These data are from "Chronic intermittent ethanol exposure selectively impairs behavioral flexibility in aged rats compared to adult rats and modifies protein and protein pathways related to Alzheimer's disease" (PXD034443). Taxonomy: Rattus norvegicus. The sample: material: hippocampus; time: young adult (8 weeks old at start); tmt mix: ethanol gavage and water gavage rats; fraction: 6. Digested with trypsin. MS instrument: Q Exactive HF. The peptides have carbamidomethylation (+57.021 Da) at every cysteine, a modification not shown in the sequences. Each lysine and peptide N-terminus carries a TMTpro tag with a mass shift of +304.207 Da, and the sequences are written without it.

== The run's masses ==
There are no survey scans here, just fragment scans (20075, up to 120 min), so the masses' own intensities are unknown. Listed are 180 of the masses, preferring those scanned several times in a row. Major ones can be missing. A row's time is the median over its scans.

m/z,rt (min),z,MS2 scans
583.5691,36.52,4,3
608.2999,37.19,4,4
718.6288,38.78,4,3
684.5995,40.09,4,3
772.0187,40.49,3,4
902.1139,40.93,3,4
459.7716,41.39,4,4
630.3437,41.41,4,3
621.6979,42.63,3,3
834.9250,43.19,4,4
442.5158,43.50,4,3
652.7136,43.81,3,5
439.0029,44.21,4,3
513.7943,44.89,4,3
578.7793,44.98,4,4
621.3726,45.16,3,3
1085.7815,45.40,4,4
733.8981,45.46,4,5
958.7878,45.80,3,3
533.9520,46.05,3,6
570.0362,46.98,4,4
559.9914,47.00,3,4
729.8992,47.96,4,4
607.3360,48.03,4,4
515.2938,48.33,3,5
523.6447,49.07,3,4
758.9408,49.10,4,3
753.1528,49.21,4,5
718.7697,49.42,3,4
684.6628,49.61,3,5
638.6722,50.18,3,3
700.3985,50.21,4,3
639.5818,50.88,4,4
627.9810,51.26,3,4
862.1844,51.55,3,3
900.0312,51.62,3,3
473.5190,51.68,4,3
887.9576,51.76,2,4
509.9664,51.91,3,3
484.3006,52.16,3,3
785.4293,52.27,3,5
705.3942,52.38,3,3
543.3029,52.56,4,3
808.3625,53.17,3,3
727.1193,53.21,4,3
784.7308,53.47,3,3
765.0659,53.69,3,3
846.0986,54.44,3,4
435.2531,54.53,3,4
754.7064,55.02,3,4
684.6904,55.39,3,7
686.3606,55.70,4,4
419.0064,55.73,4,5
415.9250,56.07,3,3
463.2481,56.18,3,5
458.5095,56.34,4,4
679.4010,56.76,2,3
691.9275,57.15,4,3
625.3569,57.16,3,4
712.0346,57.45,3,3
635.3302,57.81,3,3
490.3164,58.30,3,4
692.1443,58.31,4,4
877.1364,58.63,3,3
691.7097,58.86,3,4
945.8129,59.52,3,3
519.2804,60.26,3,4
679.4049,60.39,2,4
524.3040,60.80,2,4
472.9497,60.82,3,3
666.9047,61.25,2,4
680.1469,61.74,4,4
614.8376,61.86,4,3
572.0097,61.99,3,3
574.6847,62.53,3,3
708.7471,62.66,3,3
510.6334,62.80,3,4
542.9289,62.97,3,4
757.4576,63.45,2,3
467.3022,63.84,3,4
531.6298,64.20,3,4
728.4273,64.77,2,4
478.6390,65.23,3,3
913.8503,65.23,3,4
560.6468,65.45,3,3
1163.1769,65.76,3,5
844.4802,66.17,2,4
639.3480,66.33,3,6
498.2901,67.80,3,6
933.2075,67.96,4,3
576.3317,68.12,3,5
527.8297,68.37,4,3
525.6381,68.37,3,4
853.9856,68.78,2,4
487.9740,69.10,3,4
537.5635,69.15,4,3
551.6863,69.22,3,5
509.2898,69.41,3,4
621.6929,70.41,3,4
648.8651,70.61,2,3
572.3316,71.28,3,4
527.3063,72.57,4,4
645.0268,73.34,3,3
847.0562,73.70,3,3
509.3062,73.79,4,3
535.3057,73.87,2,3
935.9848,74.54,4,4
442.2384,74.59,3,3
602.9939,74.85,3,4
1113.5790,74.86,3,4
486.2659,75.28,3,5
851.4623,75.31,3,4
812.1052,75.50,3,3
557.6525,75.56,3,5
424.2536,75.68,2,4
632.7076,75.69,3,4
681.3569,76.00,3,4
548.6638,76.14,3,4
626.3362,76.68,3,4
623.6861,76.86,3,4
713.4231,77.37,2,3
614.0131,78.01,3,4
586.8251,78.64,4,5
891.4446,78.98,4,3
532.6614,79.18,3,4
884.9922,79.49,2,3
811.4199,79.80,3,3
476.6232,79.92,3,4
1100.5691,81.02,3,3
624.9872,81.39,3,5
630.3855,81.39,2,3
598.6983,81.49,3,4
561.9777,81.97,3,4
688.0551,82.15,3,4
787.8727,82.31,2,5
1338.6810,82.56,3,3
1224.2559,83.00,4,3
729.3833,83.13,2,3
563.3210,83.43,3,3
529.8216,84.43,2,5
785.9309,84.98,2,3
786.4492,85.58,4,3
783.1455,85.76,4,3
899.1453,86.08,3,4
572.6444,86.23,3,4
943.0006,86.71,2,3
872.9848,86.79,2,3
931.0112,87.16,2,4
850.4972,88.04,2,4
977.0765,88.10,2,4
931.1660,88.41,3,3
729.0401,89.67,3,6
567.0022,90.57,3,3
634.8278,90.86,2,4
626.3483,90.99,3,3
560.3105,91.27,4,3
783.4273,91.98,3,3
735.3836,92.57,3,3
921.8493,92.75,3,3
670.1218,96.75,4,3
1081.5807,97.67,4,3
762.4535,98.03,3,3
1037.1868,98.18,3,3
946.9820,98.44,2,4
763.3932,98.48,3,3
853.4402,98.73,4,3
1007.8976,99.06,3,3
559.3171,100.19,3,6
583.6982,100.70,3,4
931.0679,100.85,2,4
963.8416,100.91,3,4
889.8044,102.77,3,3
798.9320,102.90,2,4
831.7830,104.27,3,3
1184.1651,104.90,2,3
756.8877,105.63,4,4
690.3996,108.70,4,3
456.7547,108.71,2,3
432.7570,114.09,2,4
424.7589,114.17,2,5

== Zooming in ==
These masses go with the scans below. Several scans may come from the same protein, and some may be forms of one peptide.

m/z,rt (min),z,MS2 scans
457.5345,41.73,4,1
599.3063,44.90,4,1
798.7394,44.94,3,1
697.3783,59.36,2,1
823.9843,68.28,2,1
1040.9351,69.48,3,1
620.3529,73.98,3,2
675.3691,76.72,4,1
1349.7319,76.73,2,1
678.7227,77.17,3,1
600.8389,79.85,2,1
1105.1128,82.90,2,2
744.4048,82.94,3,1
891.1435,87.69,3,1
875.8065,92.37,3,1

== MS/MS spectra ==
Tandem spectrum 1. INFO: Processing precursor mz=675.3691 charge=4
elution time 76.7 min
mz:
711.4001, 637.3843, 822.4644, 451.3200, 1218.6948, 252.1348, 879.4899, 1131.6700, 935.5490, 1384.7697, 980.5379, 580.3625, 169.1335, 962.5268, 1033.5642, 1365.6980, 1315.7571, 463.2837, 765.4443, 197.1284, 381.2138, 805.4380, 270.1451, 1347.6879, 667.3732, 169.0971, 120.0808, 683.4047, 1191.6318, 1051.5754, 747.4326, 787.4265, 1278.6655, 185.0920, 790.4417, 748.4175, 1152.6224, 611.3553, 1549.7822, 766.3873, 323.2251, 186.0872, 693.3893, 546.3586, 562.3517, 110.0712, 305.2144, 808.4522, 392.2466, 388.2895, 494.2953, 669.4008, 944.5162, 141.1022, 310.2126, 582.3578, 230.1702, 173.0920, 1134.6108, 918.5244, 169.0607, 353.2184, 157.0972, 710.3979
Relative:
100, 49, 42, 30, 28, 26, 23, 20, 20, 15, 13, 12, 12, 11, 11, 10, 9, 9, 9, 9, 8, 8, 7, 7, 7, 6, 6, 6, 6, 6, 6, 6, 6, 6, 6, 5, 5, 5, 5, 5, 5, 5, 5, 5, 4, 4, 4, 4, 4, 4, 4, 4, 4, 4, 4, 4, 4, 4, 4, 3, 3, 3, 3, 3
Ranked matches:
1. SAFTPATATGSSPSPVLGQGEK: 99%
Source protein: Intersectin-1 (Itsn1, Q9WVE9)
Explained peaks: 711.4001 [b4], 637.3843 [y3], 822.4644 [y5], 451.3200 [y1], 1218.6948 [y9], 252.1348 [int. TPA-H2O], 879.4899 [b6], 1131.6700 [y8], 935.5490 [y6], 1384.7697 [y11-H2O], 980.5379 [b7], 580.3625 [y2], 169.1335 [int. PV-CO], 962.5268 [b7-H2O], 1033.5642 [b8-H2O], 1365.6980 [b12-H2O], 1315.7571 [y10], 463.2837 [b2], 765.4443 [y4], 197.1284 [int. PV], 381.2138 [int. PSPV], 805.4380 [y5-NH3], 270.1451 [int. TPA], 169.0971 [int. PA], 120.0808 [Imm-F], 683.4047 [a4], 1191.6318 [b10-H2O], 1051.5754 [b8], 747.4326 [y4-H2O], 1278.6655 [b11-H2O], 185.0920 [int. SP], 790.4417 [b5-H2O], 748.4175 [y4-NH3], 1152.6224 [b9], 1549.7822 [b14-H2O], 186.0872 [int. GQ], 693.3893 [b4-H2O], 562.3517 [y2-H2O], 305.2144 [tag ion], 808.4522 [b5], 392.2466 [b1], 494.2953 [int. PSPVL], 141.1022 [int. PA-CO], 310.2126 [int. PVL], 582.3578 [a3], 173.0920 [int. AT], 1134.6108 [b9-H2O], 918.5244 [y6-NH3], 157.0972 [int. SP-CO]

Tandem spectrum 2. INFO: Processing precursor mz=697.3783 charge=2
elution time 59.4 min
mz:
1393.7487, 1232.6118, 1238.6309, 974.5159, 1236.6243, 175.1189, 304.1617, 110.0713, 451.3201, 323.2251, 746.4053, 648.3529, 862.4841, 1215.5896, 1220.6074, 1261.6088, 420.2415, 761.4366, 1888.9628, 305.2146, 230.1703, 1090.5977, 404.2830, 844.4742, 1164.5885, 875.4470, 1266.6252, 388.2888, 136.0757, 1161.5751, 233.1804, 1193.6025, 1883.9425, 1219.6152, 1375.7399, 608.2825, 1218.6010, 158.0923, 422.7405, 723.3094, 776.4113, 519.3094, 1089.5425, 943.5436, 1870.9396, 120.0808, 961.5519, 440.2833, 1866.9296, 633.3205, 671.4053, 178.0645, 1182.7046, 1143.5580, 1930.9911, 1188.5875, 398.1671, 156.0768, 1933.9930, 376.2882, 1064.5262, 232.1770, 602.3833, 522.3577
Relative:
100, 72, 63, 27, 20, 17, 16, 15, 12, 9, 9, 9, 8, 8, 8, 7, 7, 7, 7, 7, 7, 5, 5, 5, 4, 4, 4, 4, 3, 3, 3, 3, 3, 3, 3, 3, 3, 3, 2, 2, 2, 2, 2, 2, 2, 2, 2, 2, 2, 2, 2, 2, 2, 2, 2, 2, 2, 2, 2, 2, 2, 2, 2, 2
Ranked matches:
1. DVELTVEER: 99%
Source protein: 14-3-3 protein epsilon (Ywhae, P62260)
Explained peaks: 1393.7487 [prec], 974.5159 [y8], 175.1189 [y1], 304.1617 [y2], 746.4053 [y6], 648.3529 [b3], 862.4841 [b5], 420.2415 [b1], 761.4366 [b4], 305.2146 [tag ion], 1090.5977 [b7], 844.4742 [b5-H2O], 875.4470 [y7], 158.0923 [y1-NH3], 519.3094 [b2], 943.5436 [b6-H2O], 961.5519 [b6], 633.3205 [y5]

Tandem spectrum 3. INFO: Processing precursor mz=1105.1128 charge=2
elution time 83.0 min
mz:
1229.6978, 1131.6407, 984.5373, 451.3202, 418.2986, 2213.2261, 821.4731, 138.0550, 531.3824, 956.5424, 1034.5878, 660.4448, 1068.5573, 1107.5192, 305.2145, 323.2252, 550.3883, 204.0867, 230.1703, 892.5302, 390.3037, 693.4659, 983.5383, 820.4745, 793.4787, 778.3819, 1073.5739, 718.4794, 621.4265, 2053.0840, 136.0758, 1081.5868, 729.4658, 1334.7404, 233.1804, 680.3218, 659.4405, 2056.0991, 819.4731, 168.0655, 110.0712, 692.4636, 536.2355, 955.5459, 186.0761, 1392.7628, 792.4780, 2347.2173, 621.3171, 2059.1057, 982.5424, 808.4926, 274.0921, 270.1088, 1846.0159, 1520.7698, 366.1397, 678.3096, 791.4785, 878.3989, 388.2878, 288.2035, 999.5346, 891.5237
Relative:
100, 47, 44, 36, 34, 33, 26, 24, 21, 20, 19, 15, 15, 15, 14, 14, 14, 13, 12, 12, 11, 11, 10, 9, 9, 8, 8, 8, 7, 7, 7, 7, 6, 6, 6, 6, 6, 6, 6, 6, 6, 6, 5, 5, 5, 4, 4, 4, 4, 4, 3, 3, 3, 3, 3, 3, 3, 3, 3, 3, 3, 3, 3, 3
Ranked matches:
1. LLQCYPPPEDAAVK: 99%
Source protein: AP-2 complex subunit alpha (Ap2a1, A0A8I6A4J2)
Explained peaks: 451.3202 [y1], 418.2986 [b1], 531.3824 [b2], 305.2145 [tag ion], 550.3883 [y2], 390.3037 [a1], 621.4265 [y3], 136.0758 [Imm-Y], 659.4405 [b3], 819.4731 [b4], 692.4636 [y4], 982.5424 [b5], 791.4785 [a4]

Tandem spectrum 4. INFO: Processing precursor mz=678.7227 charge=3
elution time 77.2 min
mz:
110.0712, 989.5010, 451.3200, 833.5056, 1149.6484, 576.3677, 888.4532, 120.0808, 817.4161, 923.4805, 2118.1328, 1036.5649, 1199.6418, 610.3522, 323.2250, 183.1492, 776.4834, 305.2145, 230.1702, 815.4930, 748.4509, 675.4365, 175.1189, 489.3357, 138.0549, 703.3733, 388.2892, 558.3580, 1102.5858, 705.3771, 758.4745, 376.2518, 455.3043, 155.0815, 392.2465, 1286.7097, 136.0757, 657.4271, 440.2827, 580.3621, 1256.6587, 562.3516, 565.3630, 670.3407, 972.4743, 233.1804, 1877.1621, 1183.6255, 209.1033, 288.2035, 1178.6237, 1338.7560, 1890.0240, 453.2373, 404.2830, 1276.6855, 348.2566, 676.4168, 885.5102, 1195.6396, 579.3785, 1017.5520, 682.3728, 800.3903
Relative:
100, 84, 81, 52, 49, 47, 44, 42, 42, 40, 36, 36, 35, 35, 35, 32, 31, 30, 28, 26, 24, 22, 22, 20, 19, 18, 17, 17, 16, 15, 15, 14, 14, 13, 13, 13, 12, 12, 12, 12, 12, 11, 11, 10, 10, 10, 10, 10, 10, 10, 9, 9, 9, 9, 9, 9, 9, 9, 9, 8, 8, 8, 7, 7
Ranked matches: no peptide assigned

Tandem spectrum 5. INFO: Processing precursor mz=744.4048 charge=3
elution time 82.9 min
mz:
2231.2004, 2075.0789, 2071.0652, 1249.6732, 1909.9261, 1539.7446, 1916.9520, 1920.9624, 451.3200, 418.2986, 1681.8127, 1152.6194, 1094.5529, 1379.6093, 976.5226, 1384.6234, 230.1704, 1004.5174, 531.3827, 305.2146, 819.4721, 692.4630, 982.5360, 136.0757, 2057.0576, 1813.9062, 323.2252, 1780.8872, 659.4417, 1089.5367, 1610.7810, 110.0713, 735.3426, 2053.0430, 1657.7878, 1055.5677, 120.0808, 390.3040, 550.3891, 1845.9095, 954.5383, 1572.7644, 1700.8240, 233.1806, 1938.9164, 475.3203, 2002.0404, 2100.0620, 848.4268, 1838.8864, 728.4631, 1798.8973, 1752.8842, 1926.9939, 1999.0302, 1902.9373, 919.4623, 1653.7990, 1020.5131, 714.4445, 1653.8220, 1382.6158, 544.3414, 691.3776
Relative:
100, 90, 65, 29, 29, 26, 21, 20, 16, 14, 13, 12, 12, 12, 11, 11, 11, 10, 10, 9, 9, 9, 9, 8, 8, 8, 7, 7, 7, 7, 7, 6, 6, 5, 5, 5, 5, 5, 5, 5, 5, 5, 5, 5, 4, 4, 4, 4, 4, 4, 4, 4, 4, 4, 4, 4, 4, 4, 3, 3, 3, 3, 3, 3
Compared with scan 3, this peptide measures about 21.98 Da heavier. Shared peaks include that scan's b1, b2, b3, b4, b5, y1, y2 and y4.
Ranked matches:
1. LLQCYPPPEDAAVK plus a sodium ion in place of a proton (+21.982 Da), site not determined: 90%
Source protein: AP-2 complex subunit alpha (Ap2a1, A0A8I6A4J2)
Explained peaks: 2231.2004 [prec], 1249.6732 [y9], 1539.7446 [b10], 451.3200 [y1], 418.2986 [b1], 1681.8127 [b12], 1152.6194 [y8], 531.3827 [b2], 305.2146 [tag ion], 819.4721 [b4], 692.4630 [y4], 982.5360 [b5], 136.0757 [Imm-Y], 1813.9062 [y13], 1780.8872 [b13], 659.4417 [b3], 1610.7810 [b11], 1055.5677 [y7], 390.3040 [a1], 550.3891 [y2], 954.5383 [a5], 1572.7644 [y11], 1700.8240 [y12], 1752.8842 [a13], 1653.8220 [a12]

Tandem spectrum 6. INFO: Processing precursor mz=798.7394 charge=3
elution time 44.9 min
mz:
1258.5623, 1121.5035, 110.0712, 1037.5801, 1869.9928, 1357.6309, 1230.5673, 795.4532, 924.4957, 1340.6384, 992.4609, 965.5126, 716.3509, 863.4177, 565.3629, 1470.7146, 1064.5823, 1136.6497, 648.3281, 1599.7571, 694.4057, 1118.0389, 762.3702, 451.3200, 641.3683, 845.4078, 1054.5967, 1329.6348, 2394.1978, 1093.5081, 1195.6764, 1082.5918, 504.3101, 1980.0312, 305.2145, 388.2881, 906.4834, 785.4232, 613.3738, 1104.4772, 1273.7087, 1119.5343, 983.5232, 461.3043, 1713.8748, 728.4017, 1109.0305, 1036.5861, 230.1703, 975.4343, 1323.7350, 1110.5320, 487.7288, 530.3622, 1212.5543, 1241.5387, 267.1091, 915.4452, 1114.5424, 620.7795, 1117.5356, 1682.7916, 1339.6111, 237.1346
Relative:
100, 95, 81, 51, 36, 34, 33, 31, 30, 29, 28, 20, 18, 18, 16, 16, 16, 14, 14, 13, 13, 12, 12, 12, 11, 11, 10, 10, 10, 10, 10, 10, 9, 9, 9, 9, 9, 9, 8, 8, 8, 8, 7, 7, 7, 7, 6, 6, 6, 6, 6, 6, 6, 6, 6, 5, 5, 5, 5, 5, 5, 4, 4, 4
Ranked matches:
1. NNDNTEEHVLETENK: 99%
Source protein: B-cell receptor-associated protein (Bcap29, Q5XIU4)
Explained peaks: 1258.5623 [b8], 1121.5035 [b7], 110.0712 [Imm-H], 1037.5801 [y6], 1357.6309 [b9], 1230.5673 [a8], 795.4532 [y4], 924.4957 [y5], 992.4609 [b6], 863.4177 [b5], 565.3629 [y2], 1470.7146 [b10], 1136.6497 [y7], 648.3281 [b3], 1599.7571 [b11], 694.4057 [y3], 762.3702 [b4], 451.3200 [y1], 845.4078 [b5-H2O], 1329.6348 [a9], 2394.1978 [prec], 1093.5081 [a7], 305.2145 [tag ion], 906.4834 [y5-H2O], 1104.4772 [b7-NH3], 1273.7087 [y8], 975.4343 [b6-NH3], 1241.5387 [b8-NH3], 267.1091 [int. EH], 620.7795 [b8-H2O++], 1682.7916 [b12-H2O], 1339.6111 [b9-H2O], 237.1346 [int. HV]

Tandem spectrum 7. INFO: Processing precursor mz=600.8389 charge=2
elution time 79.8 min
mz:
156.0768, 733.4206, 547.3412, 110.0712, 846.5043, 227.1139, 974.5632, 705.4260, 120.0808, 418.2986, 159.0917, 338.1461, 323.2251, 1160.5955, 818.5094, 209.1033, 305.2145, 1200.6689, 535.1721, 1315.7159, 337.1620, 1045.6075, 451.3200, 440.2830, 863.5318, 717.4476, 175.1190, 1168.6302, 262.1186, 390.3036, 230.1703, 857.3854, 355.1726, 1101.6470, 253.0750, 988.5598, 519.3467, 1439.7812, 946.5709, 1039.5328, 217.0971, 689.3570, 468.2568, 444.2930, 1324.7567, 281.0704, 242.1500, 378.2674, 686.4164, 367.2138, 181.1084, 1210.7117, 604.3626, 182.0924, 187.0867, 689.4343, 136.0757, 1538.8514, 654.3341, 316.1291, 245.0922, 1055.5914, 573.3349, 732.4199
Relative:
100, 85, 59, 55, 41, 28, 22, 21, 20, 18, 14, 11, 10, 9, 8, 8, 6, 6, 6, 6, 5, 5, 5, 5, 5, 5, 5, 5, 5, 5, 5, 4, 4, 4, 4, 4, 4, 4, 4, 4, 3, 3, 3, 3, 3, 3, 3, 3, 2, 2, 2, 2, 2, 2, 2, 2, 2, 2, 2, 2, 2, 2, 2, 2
Ranked matches:
1. LEWIQAH: 99%
Source protein: Intersectin-1 (Itsn1, Q9WVE9)
Explained peaks: 156.0768 [y1], 733.4206 [b3], 547.3412 [b2], 110.0712 [Imm-H], 846.5043 [b4], 227.1139 [y2], 974.5632 [b5], 705.4260 [a3], 418.2986 [b1], 159.0917 [Imm-W], 338.1461 [y3-NH3], 818.5094 [a4], 209.1033 [y2-H2O], 305.2145 [tag ion], 1200.6689 [prec], 337.1620 [y3-H2O], 1045.6075 [b6], 390.3036 [a1], 355.1726 [y3], 519.3467 [a2], 946.5709 [a5], 468.2568 [y4], 242.1500 [int. IQ], 654.3341 [y5], 316.1291 [int. EW]

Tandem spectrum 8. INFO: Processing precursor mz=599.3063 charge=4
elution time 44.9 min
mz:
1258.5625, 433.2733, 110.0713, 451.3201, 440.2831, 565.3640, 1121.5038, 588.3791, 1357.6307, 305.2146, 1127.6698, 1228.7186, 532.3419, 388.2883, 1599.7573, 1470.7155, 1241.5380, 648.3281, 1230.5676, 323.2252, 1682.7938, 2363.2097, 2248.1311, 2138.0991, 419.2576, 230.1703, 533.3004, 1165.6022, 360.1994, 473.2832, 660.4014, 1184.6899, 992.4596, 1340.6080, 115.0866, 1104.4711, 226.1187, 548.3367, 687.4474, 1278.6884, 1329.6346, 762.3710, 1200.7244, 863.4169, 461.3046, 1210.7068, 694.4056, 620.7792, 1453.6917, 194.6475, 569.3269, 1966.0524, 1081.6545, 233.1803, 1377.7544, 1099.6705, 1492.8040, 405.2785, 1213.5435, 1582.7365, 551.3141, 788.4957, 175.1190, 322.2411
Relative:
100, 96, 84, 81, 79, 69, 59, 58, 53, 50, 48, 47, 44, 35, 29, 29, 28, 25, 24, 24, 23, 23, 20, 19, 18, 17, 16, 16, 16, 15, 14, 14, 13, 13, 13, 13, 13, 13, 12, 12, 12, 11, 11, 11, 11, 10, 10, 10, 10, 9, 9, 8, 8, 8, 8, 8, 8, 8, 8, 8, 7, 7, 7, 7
Same neutral mass as scan 6, in a different charge state and at about the same time. The peaks in common include scan 6's b7, b8, b9, b10, b11, y1, y2 and y3.
Ranked matches:
1. NNDNTEEHVLETENK: 99%
Source protein: B-cell receptor-associated protein (Bcap29, Q5XIU4)
Explained peaks: 1258.5625 [b8], 110.0713 [Imm-H], 451.3201 [y1], 565.3640 [y2], 1121.5038 [b7], 1357.6307 [b9], 305.2146 [tag ion], 1599.7573 [b11], 1470.7155 [b10], 1241.5380 [b8-NH3], 648.3281 [b3], 1230.5676 [a8], 1682.7938 [b12-H2O], 419.2576 [b1], 533.3004 [b2], 992.4596 [b6], 1340.6080 [b9-NH3], 1104.4711 [b7-NH3], 548.3367 [y2-NH3], 1329.6346 [a9], 762.3710 [b4], 863.4169 [b5], 694.4056 [y3], 620.7792 [b8-H2O++], 1453.6917 [b10-NH3], 1582.7365 [b11-NH3]

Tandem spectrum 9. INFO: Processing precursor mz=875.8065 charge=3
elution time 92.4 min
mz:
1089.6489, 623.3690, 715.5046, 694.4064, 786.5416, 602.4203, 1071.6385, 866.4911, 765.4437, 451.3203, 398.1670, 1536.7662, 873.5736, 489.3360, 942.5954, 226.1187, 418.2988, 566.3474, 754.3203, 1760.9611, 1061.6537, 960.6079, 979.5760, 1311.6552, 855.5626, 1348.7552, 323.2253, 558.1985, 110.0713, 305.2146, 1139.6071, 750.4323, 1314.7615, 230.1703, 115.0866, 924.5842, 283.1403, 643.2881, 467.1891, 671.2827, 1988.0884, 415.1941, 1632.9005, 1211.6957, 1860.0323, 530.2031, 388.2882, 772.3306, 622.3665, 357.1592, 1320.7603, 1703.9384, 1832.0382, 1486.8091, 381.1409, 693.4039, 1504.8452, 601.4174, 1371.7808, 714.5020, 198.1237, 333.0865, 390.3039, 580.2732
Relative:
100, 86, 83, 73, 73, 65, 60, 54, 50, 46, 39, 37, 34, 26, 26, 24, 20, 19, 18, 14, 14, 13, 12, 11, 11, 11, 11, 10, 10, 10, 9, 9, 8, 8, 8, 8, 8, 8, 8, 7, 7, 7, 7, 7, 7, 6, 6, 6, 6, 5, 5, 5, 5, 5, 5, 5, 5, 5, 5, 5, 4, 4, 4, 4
Ranked matches:
1. LALLASSEPQGDCLTAAGDK: 99%
Source protein: Voltage-gated potassium channel KCNC2 (Kcnc2, P22462)
Explained peaks: 1089.6489 [b8], 623.3690 [y3], 715.5046 [b4], 694.4064 [y4], 786.5416 [b5], 602.4203 [b3], 1071.6385 [b8-H2O], 866.4911 [y6], 765.4437 [y5], 451.3203 [y1], 398.1670 [int. PQGD], 1536.7662 [y12], 873.5736 [b6], 489.3360 [b2], 942.5954 [b7-H2O], 226.1187 [int. PQ], 418.2988 [b1], 566.3474 [y2], 1061.6537 [a8], 960.6079 [b7], 979.5760 [y7], 1311.6552 [y10], 855.5626 [b6-H2O], 558.1985 [int. PQGDC], 305.2146 [tag ion], 1139.6071 [y8], 1314.7615 [b10], 283.1403 [int. PQG], 671.2827 [int. PQGDCL], 1486.8091 [b12], 1371.7808 [b11], 198.1237 [int. PQ-CO], 333.0865 [int. GDC], 390.3039 [a1]

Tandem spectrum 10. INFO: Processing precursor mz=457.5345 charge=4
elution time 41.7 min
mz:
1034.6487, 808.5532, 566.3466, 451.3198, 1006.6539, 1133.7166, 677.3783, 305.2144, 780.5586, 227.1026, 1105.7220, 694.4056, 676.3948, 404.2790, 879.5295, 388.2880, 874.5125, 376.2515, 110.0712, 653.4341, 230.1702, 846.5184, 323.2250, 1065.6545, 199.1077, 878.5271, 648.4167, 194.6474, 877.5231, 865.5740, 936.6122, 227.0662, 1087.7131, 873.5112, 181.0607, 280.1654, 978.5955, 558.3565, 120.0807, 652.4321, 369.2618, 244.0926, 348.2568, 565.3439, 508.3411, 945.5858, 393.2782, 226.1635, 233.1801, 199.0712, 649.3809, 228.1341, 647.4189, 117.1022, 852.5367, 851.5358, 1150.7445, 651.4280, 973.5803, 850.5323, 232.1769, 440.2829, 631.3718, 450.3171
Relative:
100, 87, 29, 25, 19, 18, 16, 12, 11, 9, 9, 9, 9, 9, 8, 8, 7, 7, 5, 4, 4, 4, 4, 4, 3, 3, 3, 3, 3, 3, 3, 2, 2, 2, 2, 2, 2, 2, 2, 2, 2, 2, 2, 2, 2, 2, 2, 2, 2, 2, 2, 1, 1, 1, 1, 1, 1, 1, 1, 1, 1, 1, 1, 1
Ranked matches:
1. AKPEVQDK: 99%
Source protein: Intersectin-1 (Itsn1, Q9WVE9)
Explained peaks: 1034.6487 [b4], 808.5532 [b2], 566.3466 [y2], 451.3198 [y1], 1006.6539 [a4], 1133.7166 [b5], 677.3783 [y3-NH3], 305.2144 [tag ion], 780.5586 [a2], 227.1026 [int. PE], 1105.7220 [a5], 694.4056 [y3], 676.3948 [y3-H2O], 376.2515 [b1], 199.1077 [int. PE-CO], 558.3565 [b5-H2O++], 244.0926 [int. QD], 348.2568 [a1], 226.1635 [y1++], 228.1341 [int. VQ]

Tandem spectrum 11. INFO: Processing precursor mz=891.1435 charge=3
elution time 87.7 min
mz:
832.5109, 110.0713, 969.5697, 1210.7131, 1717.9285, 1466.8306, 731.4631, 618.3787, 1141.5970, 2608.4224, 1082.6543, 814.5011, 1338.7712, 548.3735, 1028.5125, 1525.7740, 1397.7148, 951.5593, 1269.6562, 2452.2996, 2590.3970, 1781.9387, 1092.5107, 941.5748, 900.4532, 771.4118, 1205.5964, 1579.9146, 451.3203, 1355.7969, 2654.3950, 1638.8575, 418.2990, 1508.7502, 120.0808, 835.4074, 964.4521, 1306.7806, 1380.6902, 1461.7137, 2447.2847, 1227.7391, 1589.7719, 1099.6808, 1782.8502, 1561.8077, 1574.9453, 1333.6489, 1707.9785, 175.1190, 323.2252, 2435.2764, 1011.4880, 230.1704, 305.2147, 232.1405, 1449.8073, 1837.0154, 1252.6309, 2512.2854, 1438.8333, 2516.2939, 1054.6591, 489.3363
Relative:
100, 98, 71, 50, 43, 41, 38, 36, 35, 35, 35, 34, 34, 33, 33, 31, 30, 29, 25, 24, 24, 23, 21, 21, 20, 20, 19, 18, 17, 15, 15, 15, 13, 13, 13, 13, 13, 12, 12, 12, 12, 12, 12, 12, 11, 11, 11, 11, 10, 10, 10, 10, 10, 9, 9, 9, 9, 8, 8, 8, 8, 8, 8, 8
Ranked matches:
1. IAEITHLQQQLQESQQM[+15.9949]LGR: 99%
Source protein: Intersectin-1 (Itsn1, Q9WVE9)
Explained peaks: 832.5109 [b5], 110.0713 [Imm-H], 969.5697 [b6], 1210.7131 [b8], 1466.8306 [b10], 731.4631 [b4], 618.3787 [b3], 1141.5970 [y10-CH4SO], 1082.6543 [b7], 814.5011 [b5-H2O], 1338.7712 [b9], 1028.5125 [y9-CH4SO], 1525.7740 [y13-CH4SO], 1397.7148 [y12-CH4SO], 951.5593 [b6-H2O], 1269.6562 [y11-CH4SO], 1092.5107 [y9], 941.5748 [a6], 900.4532 [y8-CH4SO], 771.4118 [y7-CH4SO], 1205.5964 [y10], 1579.9146 [b11], 1638.8575 [y14-CH4SO], 418.2990 [b1], 835.4074 [y7], 964.4521 [y8], 1461.7137 [y12], 1589.7719 [y13], 1333.6489 [y11], 1707.9785 [b12], 175.1190 [y1], 305.2147 [tag ion], 232.1405 [y2], 1449.8073 [b10-NH3], 1837.0154 [b13], 1438.8333 [a10], 1054.6591 [a7], 489.3363 [b2]

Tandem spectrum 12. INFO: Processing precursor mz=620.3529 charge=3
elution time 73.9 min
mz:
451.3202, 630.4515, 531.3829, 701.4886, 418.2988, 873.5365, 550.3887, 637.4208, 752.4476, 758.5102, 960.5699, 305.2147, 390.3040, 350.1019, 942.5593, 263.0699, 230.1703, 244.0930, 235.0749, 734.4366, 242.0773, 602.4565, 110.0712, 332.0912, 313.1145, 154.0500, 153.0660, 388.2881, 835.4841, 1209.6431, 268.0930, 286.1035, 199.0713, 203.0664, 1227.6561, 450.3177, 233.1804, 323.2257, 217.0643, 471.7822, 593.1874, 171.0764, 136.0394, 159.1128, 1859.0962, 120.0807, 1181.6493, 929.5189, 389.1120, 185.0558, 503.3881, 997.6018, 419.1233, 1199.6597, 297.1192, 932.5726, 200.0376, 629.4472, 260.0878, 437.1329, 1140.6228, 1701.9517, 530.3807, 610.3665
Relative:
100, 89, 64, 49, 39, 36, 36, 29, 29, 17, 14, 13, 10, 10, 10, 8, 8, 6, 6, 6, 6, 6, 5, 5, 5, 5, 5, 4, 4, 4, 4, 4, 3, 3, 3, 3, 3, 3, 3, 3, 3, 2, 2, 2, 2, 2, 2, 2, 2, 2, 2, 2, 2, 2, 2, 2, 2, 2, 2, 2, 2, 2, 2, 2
Ranked matches:
1. ILVAGDSM[+15.9949]DSVK: 99%
Source protein: AP-2 complex subunit alpha (Ap2a1, A0A8I6A4J2)
Explained peaks: 451.3202 [y1], 630.4515 [b3], 531.3829 [b2], 701.4886 [b4], 418.2988 [b1], 873.5365 [b6], 550.3887 [y2], 637.4208 [y3], 752.4476 [y4], 758.5102 [b5], 960.5699 [b7], 305.2147 [tag ion], 390.3040 [a1], 350.1019 [int. DSM[+15.9949]], 942.5593 [b7-H2O], 263.0699 [int. M[+15.9949]D], 244.0930 [int. AGD], 235.0749 [int. SM[+15.9949]], 734.4366 [y4-H2O], 242.0773 [int. GDS-H2O], 602.4565 [a3], 332.0912 [int. DSM[+15.9949]-H2O], 835.4841 [y5-CH4SO], 203.0664 [int. DS], 217.0643 [int. SM[+15.9949]-H2O], 185.0558 [int. DS-H2O], 503.3881 [a2], 932.5726 [a7], 260.0878 [int. GDS], 437.1329 [int. SM[+15.9949]DS]

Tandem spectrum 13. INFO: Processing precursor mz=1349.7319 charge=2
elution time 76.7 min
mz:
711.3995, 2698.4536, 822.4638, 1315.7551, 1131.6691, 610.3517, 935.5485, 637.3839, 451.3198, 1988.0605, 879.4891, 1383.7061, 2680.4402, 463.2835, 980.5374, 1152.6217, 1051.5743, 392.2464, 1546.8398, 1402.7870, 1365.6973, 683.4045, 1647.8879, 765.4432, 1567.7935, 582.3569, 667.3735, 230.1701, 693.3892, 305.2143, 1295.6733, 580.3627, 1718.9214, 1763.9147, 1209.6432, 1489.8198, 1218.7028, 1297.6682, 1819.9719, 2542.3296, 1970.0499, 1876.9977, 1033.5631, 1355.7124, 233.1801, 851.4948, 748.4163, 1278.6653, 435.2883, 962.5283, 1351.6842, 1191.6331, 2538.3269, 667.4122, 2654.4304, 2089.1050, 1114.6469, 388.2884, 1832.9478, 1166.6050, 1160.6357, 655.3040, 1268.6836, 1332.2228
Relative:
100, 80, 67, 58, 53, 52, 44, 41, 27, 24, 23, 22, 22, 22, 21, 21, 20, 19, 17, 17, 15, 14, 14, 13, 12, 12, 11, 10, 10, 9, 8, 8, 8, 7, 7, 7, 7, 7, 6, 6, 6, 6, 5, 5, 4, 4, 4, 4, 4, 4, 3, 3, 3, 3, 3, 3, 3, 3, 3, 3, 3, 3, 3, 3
The same neutral mass as scan 1, in a different charge state and at about the same time. Shared peaks include that scan's y2, y3, y4, y5, y6, y8, y9 and y10.
Ranked matches:
1. SAFTPATATGSSPSPVLGQGEK: 99%
Source protein: Intersectin-1 (Itsn1, Q9WVE9)
Explained peaks: 711.3995 [b4], 2698.4536 [prec], 822.4638 [y5], 1315.7551 [y10], 1131.6691 [y8], 610.3517 [b3], 935.5485 [y6], 637.3839 [y3], 451.3198 [y1], 1988.0605 [y18], 879.4891 [b6], 1383.7061 [b12], 463.2835 [b2], 980.5374 [b7], 1152.6217 [b9], 1051.5743 [b8], 392.2464 [b1], 1546.8398 [y13], 1402.7870 [y11], 1365.6973 [b12-H2O], 683.4045 [a4], 1647.8879 [y14], 765.4432 [y4], 1567.7935 [b14], 582.3569 [a3], 693.3892 [b4-H2O], 305.2143 [tag ion], 580.3627 [y2], 1718.9214 [y15], 1763.9147 [b16], 1209.6432 [b10], 1489.8198 [y12], 1218.7028 [y9], 1819.9719 [y16], 1970.0499 [y18-H2O], 1876.9977 [b17], 1033.5631 [b8-H2O], 1355.7124 [a12], 851.4948 [a6], 748.4163 [y4-NH3], 1278.6653 [b11-H2O], 435.2883 [a2], 962.5283 [b7-H2O], 1191.6331 [b10-H2O], 2089.1050 [y19], 1114.6469 [y8-NH3]

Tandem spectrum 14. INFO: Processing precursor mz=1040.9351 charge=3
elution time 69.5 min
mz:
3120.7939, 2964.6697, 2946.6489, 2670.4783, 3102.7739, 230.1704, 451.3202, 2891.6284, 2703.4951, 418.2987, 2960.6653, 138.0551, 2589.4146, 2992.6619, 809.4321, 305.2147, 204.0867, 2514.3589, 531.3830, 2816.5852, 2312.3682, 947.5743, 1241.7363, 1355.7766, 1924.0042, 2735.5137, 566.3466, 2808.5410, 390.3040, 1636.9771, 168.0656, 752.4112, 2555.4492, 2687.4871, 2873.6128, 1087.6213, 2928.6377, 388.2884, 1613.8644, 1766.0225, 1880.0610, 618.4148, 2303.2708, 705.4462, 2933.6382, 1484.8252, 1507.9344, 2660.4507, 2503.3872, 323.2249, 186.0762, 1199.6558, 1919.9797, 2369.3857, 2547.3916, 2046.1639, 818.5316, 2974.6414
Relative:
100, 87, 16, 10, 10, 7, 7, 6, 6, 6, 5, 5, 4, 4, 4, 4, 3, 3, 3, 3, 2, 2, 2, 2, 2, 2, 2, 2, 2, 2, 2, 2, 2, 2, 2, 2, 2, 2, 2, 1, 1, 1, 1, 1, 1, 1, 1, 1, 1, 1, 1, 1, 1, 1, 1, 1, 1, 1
Ranked matches:
1. IISSIEQKEENKGGEDK: 99%
Source protein: 14-3-3 protein epsilon (Ywhae, P62260)
Explained peaks: 3120.7939 [prec], 2670.4783 [b16], 451.3202 [y1], 2703.4951 [y16], 418.2987 [b1], 809.4321 [y5], 305.2147 [tag ion], 531.3830 [b2], 2312.3682 [b12], 947.5743 [b6], 1241.7363 [y6], 1355.7766 [y7], 566.3466 [y2], 390.3040 [a1], 1636.9771 [b9], 752.4112 [y4], 2555.4492 [b15], 1087.6213 [y11++], 1613.8644 [y9], 1766.0225 [b10], 1880.0610 [b11], 618.4148 [b3], 2303.2708 [y12], 705.4462 [b4], 1484.8252 [y8], 1507.9344 [b8], 2503.3872 [y14], 2369.3857 [b13], 2046.1639 [y10], 818.5316 [b5]

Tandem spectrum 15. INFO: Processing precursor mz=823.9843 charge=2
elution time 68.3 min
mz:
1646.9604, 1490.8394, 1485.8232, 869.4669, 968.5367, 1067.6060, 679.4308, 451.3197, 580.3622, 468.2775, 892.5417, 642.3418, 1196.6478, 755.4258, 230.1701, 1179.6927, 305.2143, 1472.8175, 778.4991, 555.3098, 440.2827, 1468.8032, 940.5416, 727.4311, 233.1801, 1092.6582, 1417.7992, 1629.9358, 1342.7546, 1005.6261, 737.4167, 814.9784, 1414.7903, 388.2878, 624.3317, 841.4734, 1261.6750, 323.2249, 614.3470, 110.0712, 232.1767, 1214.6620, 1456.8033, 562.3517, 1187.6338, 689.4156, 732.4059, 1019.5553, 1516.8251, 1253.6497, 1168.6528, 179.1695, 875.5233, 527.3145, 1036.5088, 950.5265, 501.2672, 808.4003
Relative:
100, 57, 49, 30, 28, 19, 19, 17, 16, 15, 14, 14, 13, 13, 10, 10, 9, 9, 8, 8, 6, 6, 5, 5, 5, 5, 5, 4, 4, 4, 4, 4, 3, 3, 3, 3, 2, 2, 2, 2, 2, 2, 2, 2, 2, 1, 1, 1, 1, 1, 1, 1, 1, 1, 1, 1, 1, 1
Ranked matches:
1. YSSINVVEK: 99%
Source protein: B-cell receptor-associated protein (Bcap29, Q5XIU4)
Explained peaks: 1646.9604 [prec], 869.4669 [b5], 968.5367 [b6], 1067.6060 [b7], 679.4308 [y3], 451.3197 [y1], 580.3622 [y2], 468.2775 [b1], 892.5417 [y5], 642.3418 [b3], 1196.6478 [b8], 755.4258 [b4], 1179.6927 [y8], 305.2143 [tag ion], 778.4991 [y4], 555.3098 [b2], 440.2827 [a1], 940.5416 [a6], 727.4311 [a4], 1092.6582 [y7], 1005.6261 [y6], 737.4167 [b4-H2O], 814.9784 [prec-H2O++], 624.3317 [b3-H2O], 841.4734 [a5], 614.3470 [a3], 562.3517 [y2-H2O], 1168.6528 [a8], 875.5233 [y5-NH3], 527.3145 [a2], 950.5265 [b6-H2O]

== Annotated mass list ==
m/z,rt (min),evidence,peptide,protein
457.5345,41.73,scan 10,AKPEVQDK,Itsn1
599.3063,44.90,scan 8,NNDNTEEHVLETENK,Bcap29
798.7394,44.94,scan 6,NNDNTEEHVLETENK,Bcap29
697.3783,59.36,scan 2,DVELTVEER,Ywhae
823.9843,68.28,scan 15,YSSINVVEK,Bcap29
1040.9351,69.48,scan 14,IISSIEQKEENKGGEDK,Ywhae
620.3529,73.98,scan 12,ILVAGDSM[+15.9949]DSVK,Ap2a1
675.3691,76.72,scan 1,SAFTPATATGSSPSPVLGQGEK,Itsn1
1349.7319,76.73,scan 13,SAFTPATATGSSPSPVLGQGEK,Itsn1
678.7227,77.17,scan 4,not assigned,-
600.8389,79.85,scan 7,LEWIQAH,Itsn1
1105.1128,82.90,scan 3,LLQCYPPPEDAAVK,Ap2a1
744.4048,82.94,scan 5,"LLQCYPPPEDAAVK, carrying a sodium ion in place of a proton (+21.982 Da) at an undetermined site",Ap2a1
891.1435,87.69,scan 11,IAEITHLQQQLQESQQM[+15.9949]LGR,Itsn1
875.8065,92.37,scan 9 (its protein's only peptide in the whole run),LALLASSEPQGDCLTAAGDK,Kcnc2 (rests on one peptide)

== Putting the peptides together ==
- Scans 1, 7, 10, 11 and 13: 4 peptides of Intersectin-1 (Itsn1, Q9WVE9). These scans cover residues 520-539, 695-702, 883-904 and 1425-1431 of its 1713 residues.
- Scans 2 and 14: 2 peptides of 14-3-3 protein epsilon (Ywhae, P62260). These scans cover residues 34-42 and 62-78 of its 255 residues.
- Scans 3, 5 and 12: 2 peptides of AP-2 complex subunit alpha (Ap2a1, A0A8I6A4J2). These scans cover residues 189-200 and 299-312 of its 1017 residues.
- Scans 6, 8 and 15: 2 peptides of B-cell receptor-associated protein (Bcap29, Q5XIU4). These scans cover residues 73-81 and 164-178 of its 241 residues.